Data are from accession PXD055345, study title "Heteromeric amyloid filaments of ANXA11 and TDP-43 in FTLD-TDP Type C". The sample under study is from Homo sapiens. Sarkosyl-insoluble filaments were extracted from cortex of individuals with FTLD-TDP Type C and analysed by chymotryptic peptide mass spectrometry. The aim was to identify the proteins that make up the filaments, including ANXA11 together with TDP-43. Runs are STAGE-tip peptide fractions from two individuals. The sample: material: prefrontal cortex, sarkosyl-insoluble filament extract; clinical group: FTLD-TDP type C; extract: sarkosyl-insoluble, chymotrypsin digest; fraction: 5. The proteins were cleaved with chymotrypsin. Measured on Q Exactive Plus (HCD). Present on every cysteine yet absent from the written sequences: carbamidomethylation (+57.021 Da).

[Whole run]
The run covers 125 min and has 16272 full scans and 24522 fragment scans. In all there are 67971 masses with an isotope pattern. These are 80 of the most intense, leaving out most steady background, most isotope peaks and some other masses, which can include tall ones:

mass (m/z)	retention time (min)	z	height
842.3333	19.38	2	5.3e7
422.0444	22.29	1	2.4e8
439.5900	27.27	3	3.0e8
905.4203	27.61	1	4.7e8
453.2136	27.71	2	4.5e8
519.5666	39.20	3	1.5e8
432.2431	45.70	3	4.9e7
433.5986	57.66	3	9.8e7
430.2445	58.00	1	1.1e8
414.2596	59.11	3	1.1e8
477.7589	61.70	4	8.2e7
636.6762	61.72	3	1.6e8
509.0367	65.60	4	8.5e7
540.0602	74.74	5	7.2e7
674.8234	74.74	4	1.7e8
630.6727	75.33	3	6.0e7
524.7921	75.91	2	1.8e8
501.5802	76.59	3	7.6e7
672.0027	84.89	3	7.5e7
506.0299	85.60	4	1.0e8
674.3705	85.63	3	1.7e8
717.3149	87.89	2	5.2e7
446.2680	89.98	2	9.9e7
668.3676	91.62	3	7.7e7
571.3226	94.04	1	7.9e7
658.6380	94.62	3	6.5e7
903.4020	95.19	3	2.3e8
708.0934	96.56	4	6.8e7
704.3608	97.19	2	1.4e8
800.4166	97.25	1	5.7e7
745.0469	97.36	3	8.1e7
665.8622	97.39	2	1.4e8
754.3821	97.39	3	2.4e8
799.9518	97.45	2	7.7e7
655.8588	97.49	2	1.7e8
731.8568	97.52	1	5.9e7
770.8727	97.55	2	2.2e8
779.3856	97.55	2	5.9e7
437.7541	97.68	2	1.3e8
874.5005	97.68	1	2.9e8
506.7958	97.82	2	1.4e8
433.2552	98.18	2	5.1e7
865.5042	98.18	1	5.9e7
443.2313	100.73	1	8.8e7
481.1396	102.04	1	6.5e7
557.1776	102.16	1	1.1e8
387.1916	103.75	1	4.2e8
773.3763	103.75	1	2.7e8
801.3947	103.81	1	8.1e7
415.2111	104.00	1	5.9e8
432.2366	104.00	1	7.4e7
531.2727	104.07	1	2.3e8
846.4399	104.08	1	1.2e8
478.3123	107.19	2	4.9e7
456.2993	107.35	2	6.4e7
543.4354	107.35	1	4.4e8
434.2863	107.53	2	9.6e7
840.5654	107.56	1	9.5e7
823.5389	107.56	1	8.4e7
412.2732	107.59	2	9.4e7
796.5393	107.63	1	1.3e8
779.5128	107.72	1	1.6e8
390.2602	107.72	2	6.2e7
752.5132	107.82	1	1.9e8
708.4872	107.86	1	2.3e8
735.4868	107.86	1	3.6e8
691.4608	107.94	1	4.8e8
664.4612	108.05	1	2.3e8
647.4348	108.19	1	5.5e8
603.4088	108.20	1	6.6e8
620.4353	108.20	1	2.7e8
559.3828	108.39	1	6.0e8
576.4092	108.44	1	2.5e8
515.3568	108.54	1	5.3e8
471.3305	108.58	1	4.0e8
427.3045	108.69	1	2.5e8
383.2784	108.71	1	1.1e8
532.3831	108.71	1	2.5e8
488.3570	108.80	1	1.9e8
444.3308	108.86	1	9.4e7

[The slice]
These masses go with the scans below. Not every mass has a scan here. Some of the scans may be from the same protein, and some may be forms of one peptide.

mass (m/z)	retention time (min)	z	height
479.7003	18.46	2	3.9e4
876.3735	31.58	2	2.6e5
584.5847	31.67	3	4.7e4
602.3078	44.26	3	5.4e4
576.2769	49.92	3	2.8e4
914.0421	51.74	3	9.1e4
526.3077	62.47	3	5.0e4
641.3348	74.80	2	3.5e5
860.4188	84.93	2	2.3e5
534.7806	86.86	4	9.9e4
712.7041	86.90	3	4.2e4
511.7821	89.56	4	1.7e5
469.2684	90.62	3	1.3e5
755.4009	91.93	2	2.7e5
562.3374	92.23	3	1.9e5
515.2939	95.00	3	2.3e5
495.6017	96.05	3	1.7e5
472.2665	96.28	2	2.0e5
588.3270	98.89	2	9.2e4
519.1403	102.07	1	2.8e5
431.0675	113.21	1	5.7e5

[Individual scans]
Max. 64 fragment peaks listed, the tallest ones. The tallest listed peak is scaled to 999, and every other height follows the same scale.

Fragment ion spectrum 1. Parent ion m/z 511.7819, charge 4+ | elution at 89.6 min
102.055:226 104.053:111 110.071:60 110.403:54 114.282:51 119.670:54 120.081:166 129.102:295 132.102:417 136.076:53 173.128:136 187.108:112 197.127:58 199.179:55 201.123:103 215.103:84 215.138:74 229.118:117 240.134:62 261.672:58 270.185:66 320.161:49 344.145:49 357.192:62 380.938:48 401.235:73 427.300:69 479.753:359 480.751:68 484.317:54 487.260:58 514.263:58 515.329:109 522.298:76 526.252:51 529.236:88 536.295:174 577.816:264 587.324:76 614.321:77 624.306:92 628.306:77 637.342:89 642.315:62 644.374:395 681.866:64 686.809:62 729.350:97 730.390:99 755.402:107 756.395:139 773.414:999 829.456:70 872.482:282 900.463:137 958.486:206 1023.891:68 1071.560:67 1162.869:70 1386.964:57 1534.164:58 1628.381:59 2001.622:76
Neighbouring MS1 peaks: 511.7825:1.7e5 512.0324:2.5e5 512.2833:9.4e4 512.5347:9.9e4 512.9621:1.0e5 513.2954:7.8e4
Identified fragments: 132.102 y1 | 515.329 y4 | 644.374 y5 | 773.414 y6 | 872.482 y7 | 129.102 b2²⁺ | 427.300 b4 | 484.317 b5 | 730.390 b7 | 829.456 b8 | 479.753 b9²⁺ | 536.295 b10²⁺ | 900.463 b16²⁺ | 755.402 y6-H2O | 756.395 y6-NH3 | 577.816 b11-H2O²⁺ | 173.128 int(TV-CO) | 187.108 int(DV-CO) | 197.127 int(LT-H2O) | 201.123 int(TV) | 215.103 int(DV) | 215.138 int(LT) | 229.118 int(VE) | 344.145 int(DVE) | 514.263 int(VEER) | 529.236 int(EERN) | 102.055 imm. E | 104.053 imm. M
Ranking:
- KKVAGMDVELTVEERNLL	0.99
Protein: 14-3-3 protein epsilon (YWHAE, P62258)

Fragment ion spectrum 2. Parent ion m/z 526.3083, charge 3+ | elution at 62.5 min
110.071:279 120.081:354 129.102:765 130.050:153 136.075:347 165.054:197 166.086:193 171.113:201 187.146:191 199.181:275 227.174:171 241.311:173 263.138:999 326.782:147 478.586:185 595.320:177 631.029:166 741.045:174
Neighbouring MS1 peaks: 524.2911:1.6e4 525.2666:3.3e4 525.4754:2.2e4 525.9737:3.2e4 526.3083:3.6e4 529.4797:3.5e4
Identified fragments: -
Ranking: no reliable match

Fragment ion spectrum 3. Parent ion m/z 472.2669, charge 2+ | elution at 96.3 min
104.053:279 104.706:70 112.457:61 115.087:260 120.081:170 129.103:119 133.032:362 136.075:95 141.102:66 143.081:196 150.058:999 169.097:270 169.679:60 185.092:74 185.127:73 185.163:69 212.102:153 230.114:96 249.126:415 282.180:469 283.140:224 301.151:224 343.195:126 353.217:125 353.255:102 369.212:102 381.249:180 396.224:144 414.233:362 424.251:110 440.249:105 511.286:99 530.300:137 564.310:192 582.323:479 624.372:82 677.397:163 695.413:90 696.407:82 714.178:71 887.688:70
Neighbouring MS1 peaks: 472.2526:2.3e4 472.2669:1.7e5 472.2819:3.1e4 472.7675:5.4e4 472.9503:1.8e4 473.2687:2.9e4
Identified fragments: 150.058 y1 | 249.126 y2 | 530.300 y5 | 143.081 b2 | 230.114 b3 | 301.151 b4 | 414.233 b5 | 511.286 b6 | 582.323 b7 | 695.413 b8 | 212.102 b3-H2O | 283.140 b4-H2O | 396.224 b5-H2O | 564.310 b7-H2O | 677.397 b8-H2O | 115.087 a2 | 141.102 int(PA-CO) | 169.097 int(PA) | 185.127 int(AL) | 282.180 int(ALP) | 343.195 int(ASAL) | 353.217 int(ALPA) | 369.212 int(SALP) | 381.249 int(PALV) | 104.053 imm. M
Ranking:
- AASALPALVM	0.99
Protein: Large ribosomal subunit protein uL4 (RPL4, P36578)

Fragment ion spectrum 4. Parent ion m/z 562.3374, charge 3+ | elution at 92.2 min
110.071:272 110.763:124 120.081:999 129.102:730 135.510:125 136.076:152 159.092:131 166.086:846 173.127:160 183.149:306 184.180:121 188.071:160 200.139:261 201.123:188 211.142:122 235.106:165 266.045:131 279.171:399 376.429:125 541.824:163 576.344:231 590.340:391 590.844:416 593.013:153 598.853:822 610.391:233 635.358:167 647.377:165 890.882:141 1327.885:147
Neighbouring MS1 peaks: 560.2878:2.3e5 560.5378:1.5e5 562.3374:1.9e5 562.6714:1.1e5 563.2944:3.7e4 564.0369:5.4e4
Identified fragments: 166.086 y1 | 279.171 y2 | 200.139 b2 | 610.391 b6 | 598.853 b12²⁺ | 647.377 b13²⁺ | 590.340 b12-NH3²⁺ | 173.127 int(SL-CO) | 183.149 int(PI-CO) | 201.123 int(SL) | 211.142 int(PI) | 120.081 imm. F | 590.844 b12-NH3²⁺ 13C
Ranking:
- KAPTIVGKSSLNPILF	0.90
Protein: Dolichyl-diphosphooligosaccharide--protein glycosyltransferase 48 kDa subunit (DDOST, P39656)

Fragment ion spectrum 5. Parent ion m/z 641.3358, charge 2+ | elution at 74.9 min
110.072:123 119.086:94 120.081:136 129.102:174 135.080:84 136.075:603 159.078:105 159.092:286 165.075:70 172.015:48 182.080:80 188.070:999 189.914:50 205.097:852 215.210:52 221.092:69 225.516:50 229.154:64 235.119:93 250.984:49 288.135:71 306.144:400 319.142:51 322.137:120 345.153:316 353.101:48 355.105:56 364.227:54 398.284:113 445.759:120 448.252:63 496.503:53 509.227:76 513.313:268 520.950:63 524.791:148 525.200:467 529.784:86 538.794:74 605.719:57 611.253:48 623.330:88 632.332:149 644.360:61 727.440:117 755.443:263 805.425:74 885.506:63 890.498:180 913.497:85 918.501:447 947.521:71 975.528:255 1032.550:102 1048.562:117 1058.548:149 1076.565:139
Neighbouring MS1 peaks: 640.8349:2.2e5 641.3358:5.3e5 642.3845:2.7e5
Identified fragments: 205.097 y1 | 306.144 y2 | 398.284 b3 | 513.313 b4 | 755.443 b6 | 918.501 b7 | 975.528 b8 | 1076.565 b9 | 538.794 b9²⁺ | 288.135 y2-H2O | 345.153 y3-H2O | 1058.548 b9-H2O | 529.784 b9-H2O²⁺ | 727.440 a6 | 632.332 precursor-NH3²⁺ | 159.078 int(GT) | 221.092 int(YG) | 322.137 int(YGT) | 136.075 imm. Y | 159.092 imm. W
Ranking:
- RKLDELYGTW selected as M+1	0.99
Protein: Large ribosomal subunit protein uL4 (RPL4, P36578)

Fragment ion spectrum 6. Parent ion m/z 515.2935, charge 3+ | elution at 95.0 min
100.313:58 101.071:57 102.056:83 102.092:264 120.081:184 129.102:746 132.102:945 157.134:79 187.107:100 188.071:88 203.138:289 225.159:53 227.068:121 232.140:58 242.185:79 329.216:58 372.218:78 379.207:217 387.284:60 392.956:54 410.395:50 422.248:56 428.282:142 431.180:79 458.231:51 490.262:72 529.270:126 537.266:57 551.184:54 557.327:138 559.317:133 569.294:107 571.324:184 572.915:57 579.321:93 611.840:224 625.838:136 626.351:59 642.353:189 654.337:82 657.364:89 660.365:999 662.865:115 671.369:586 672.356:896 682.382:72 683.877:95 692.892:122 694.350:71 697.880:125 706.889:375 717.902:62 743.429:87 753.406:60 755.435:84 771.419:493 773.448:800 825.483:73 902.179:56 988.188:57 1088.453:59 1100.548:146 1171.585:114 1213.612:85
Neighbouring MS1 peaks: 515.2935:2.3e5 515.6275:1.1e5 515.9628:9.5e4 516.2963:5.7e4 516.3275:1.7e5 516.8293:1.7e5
Identified fragments: 132.102 y1 | 203.138 y2 | 559.317 y5 | 660.365 y6 | 773.448 y7 | 242.185 b2 | 329.216 b3 | 428.282 b4 | 557.327 b5 | 672.356 b6 | 771.419 b7 | 571.324 b10²⁺ | 671.369 b12²⁺ | 706.889 b13²⁺ | 642.353 y6-H2O | 755.435 y7-H2O | 225.159 b2-NH3 | 654.337 b6-H2O | 753.406 b7-H2O | 697.880 b13-H2O²⁺ | 743.429 a7 | 187.107 int(SV) | 458.231 int(TRAE) | 102.056 imm. E
Ranking:
- KLSVEDVLTRAEAL	0.99
Protein: TBC1 domain family member 17 (TBC1D17, Q9HA65)

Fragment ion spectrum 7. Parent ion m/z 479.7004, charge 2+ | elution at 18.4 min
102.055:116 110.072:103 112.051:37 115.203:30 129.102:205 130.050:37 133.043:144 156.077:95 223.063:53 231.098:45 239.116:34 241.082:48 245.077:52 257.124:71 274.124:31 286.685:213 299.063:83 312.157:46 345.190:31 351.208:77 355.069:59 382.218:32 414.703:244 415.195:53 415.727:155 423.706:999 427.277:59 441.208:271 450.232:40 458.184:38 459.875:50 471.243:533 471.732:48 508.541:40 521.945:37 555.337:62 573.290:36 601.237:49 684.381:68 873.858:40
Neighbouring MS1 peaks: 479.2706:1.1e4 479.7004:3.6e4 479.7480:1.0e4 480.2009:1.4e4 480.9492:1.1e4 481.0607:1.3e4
Identified fragments: 156.077 y1 | 257.124 y2 | 441.208 y4 | 601.237 y5 | 245.077 b2 | 239.116 y2-H2O | 102.055 a1 | 110.072 imm. H | 133.043 imm. C(cam)
Ranking:
- EDICPSTH	0.99
Protein: Eukaryotic translation initiation factor 5A-1 (EIF5A, P63241) (or a close relative)

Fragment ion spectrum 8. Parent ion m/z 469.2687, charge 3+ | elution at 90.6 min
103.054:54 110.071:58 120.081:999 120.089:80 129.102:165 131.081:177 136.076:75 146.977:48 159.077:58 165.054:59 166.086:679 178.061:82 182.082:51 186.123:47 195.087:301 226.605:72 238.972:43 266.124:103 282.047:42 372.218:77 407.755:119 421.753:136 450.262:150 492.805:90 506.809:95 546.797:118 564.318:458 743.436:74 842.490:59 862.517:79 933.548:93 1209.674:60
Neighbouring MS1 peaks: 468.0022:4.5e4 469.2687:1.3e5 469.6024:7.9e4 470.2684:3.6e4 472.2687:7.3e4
Identified fragments: 166.086 y1 | 195.087 b2 | 266.124 b3 | 743.436 b7 | 372.218 b7²⁺ | 842.490 b8 | 421.753 b8²⁺ | 450.262 b9²⁺ | 506.809 b10²⁺ | 564.318 b11²⁺ | 110.071 imm. H | 120.081 imm. F
Ranking:
- GHAKVHLVGIDIF	0.99
Protein: Eukaryotic translation initiation factor 5A-1 (EIF5A, P63241) (or a close relative)

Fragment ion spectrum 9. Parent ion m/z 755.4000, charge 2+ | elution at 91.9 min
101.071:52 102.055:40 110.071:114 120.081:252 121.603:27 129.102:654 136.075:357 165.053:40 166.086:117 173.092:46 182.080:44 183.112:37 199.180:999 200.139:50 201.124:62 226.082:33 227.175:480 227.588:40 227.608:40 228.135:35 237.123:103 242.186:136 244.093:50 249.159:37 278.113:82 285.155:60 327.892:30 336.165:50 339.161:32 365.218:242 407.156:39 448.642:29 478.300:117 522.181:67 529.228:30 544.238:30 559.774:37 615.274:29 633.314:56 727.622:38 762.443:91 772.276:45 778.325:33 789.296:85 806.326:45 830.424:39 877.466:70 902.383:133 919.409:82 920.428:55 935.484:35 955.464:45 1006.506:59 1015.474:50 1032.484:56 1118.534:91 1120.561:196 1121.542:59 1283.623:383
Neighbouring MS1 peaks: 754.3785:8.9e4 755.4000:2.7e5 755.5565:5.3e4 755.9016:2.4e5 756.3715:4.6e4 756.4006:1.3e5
Identified fragments: 166.086 y1 | 237.123 y2 | 365.218 y3 | 478.300 y4 | 762.443 y7 | 877.466 y8 | 1006.506 y9 | 1120.561 y10 | 1283.623 y11 | 227.175 b2 | 633.314 b5 | 919.409 b8 | 1032.484 b9 | 902.383 b8-NH3 | 1015.474 b9-NH3 | 199.180 a2 | 200.139 int(KA) | 226.082 int(NE-H2O) | 242.186 int(IK) | 244.093 int(NE) | 278.113 int(YN) | 285.155 int(NGI) | 407.156 int(YNE) | 522.181 int(YNED) | 102.055 imm. E | 120.081 imm. F | 136.075 imm. Y
Ranking:
- IIYNEDNGIIKAF	0.99
Protein: Large ribosomal subunit protein uL4 (RPL4, P36578)

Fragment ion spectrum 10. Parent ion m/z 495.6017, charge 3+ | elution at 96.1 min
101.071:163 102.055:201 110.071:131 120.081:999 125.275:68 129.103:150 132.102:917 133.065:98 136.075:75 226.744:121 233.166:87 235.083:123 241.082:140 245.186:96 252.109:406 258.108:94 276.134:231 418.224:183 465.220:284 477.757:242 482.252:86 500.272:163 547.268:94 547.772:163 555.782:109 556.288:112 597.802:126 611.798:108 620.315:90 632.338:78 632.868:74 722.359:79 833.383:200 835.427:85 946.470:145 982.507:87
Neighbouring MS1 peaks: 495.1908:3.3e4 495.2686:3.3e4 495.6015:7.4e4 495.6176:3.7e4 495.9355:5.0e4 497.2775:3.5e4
Identified fragments: 132.102 y1 | 245.186 y2 | 252.109 b2 | 465.220 b4 | 722.359 b6 | 418.224 b7²⁺ | 982.507 b8 | 555.782 b9²⁺ | 620.315 b10²⁺ | 235.083 b2-NH3 | 547.268 b9-NH3²⁺ | 611.798 b10-NH3²⁺ | 258.108 int(QE) | 276.134 int(FQ) | 101.071 imm. Q | 102.055 imm. E | 110.071 imm. H | 120.081 imm. F | 547.772 b9-NH3²⁺ 13C | 556.288 b9²⁺ 13C
Ranking:
- NHNVKELFQELL selected as M+1	0.99
Protein: GTP-binding protein Di-Ras2 (DIRAS2, Q96HU8)

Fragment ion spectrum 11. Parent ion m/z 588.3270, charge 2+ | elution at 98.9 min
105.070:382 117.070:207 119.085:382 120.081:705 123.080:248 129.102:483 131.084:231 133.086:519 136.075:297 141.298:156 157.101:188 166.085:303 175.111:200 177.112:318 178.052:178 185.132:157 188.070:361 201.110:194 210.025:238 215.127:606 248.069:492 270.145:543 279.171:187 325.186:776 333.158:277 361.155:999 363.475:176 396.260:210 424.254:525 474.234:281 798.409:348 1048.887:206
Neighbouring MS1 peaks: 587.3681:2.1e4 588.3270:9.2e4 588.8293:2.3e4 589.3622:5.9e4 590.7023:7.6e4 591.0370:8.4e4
Identified fragments: 166.085 y1 | 279.171 y2 | 248.069 b2 | 361.155 b3 | 474.234 b4 | 798.409 b7 | 333.158 a3 | 325.186 int(PLN) | 424.254 int(PLNV) | 120.081 imm. F
Ranking:
- SCLIPLNVLF	0.99
Protein: AP-2 complex subunit beta (AP2B1, P63010)

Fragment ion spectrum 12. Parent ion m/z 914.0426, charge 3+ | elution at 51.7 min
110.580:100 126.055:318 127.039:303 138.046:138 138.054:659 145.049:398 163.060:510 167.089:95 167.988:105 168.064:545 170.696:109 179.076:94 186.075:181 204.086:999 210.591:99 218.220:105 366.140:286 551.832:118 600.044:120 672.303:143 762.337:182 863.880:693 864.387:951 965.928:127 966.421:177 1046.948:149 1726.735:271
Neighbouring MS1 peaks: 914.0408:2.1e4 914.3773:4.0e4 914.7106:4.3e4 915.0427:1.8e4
Identified fragments: -
Ranking: no reliable match

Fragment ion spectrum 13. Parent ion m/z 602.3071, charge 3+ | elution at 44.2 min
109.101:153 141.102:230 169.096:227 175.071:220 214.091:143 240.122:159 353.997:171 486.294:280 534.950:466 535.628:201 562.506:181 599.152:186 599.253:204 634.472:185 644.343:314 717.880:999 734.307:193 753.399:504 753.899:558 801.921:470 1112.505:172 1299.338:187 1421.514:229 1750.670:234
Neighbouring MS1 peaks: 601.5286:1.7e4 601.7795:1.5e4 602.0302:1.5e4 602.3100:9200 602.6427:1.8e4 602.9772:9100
Identified fragments: 486.294 y7²⁺ | 644.343 y10²⁺ | 717.880 y11²⁺ | 753.399 y12²⁺ | 801.921 y13²⁺ | 534.950 y13³⁺ | 175.071 a2 | 141.102 int(PA-CO) | 169.096 int(PA) | 753.899 y12²⁺ 13C
Ranking:
- DSPAFSNDVIRKRHY	0.90
Protein: IQ motif and SEC7 domain-containing protein 1 (IQSEC1, Q6DN90)

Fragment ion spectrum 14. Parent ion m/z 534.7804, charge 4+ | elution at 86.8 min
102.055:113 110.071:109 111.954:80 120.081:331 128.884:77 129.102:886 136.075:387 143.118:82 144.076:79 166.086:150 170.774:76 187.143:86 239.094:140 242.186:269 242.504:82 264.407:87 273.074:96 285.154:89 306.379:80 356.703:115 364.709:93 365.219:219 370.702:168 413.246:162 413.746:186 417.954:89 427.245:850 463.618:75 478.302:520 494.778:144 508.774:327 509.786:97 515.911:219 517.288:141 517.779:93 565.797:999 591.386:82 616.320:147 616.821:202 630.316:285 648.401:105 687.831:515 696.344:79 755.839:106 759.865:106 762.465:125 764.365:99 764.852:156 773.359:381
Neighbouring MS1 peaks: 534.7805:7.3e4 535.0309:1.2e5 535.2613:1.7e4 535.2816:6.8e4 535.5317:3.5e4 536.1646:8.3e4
Relative to scan 9, this peptide measures about 626.31 Da heavier. Shared peaks include that scan's y1, y3 and y4.
Identified fragments: 166.086 y1 | 365.219 y3 | 478.302 y4 | 591.386 y5 | 648.401 y6 | 370.702 b6²⁺ | 427.245 b7²⁺ | 508.774 b8²⁺ | 565.797 b9²⁺ | 630.316 b10²⁺ | 687.831 b11²⁺ | 773.359 b13²⁺ | 515.911 b13³⁺ | 764.365 b13-H2O²⁺ | 764.852 b13-NH3²⁺ | 242.186 int(IK) | 285.154 int(NGI) | 102.055 imm. E | 120.081 imm. F | 136.075 imm. Y
Ranking:
- RRGPCIIYNEDNGIIKAF	0.99
Protein: Large ribosomal subunit protein uL4 (RPL4, P36578)

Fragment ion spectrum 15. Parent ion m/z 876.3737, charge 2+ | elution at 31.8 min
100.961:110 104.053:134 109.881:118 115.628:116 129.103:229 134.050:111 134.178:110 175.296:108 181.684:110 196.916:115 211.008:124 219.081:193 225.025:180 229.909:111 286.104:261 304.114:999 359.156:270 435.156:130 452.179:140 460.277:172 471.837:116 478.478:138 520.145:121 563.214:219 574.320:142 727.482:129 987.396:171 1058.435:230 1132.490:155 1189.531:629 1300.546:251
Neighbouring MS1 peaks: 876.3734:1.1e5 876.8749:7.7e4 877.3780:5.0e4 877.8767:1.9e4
Identified fragments: 460.277 y4 | 574.320 y5 | 1189.531 y11 | 304.114 b3 | 435.156 b4 | 563.214 b5 | 286.104 b3-H2O | 104.053 imm. M
Ranking:
- TSDMQGDGEEQNKEAL	0.90
Protein: 14-3-3 protein epsilon (YWHAE, P62258)

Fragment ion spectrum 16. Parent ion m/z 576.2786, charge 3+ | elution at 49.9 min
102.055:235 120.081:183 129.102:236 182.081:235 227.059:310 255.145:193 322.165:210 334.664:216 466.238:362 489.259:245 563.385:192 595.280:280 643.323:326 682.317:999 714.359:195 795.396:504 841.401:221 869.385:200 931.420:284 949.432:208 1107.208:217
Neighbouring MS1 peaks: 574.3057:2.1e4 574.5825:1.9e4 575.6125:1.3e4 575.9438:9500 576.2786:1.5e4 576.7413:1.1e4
Identified fragments: 182.081 y1 | 466.238 y4 | 595.280 y5 | 682.317 y6 | 795.396 y7 | 489.259 b5 | 643.323 b7 | 322.165 b7²⁺ | 714.359 b8 | 931.420 b10 | 102.055 imm. E | 120.081 imm. F
Ranking:
- RAFGGPGAGCISEGRAY selected as M+1	0.99
Protein: Fructosamine-3-kinase (FN3K, Q9H479)

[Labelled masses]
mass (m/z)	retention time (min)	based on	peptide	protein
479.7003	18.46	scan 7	EDICPSTH	EIF5A (or a close relative)
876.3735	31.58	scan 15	TSDMQGDGEEQNKEAL	YWHAE
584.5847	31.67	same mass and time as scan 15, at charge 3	TSDMQGDGEEQNKEAL	YWHAE
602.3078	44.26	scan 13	DSPAFSNDVIRKRHY	IQSEC1
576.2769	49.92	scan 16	RAFGGPGAGCISEGRAY selected as M+1	FN3K
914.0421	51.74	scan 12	no label	-
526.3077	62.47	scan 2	no label	-
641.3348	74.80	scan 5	RKLDELYGTW selected as M+1	RPL4
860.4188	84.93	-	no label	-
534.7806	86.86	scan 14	RRGPCIIYNEDNGIIKAF	RPL4
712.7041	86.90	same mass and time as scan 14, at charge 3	RRGPCIIYNEDNGIIKAF	RPL4
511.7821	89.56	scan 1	KKVAGMDVELTVEERNLL	YWHAE
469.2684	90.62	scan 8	GHAKVHLVGIDIF	EIF5A (or a close relative)
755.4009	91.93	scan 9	IIYNEDNGIIKAF	RPL4
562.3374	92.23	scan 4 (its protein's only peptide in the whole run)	KAPTIVGKSSLNPILF	DDOST (rests on one peptide)
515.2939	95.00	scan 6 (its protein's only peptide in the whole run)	KLSVEDVLTRAEAL	TBC1D17 (rests on one peptide)
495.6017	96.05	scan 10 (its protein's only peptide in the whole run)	NHNVKELFQELL selected as M+1	DIRAS2 (rests on one peptide)
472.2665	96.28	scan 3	AASALPALVM	RPL4
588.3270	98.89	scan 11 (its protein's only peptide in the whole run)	SCLIPLNVLF	AP2B1 (rests on one peptide)
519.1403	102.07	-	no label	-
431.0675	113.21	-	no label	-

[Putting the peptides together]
- Scans 1 and 15: 2 peptides of 14-3-3 protein epsilon (YWHAE, P62258). These scans cover residues 28-45 and 232-247 of its 255 residues.
- Scans 3, 5, 9 and 14: 4 peptides of Large ribosomal subunit protein uL4 (RPL4, P36578). These scans cover residues 129-138, 204-221 and 258-267 of its 427 residues.
- Scans 7 and 8: 2 peptides of Eukaryotic translation initiation factor 5A-1 (EIF5A, P63241). These scans cover residues 52-64 and 70-77 of its 154 residues. Each could also come from a close relative.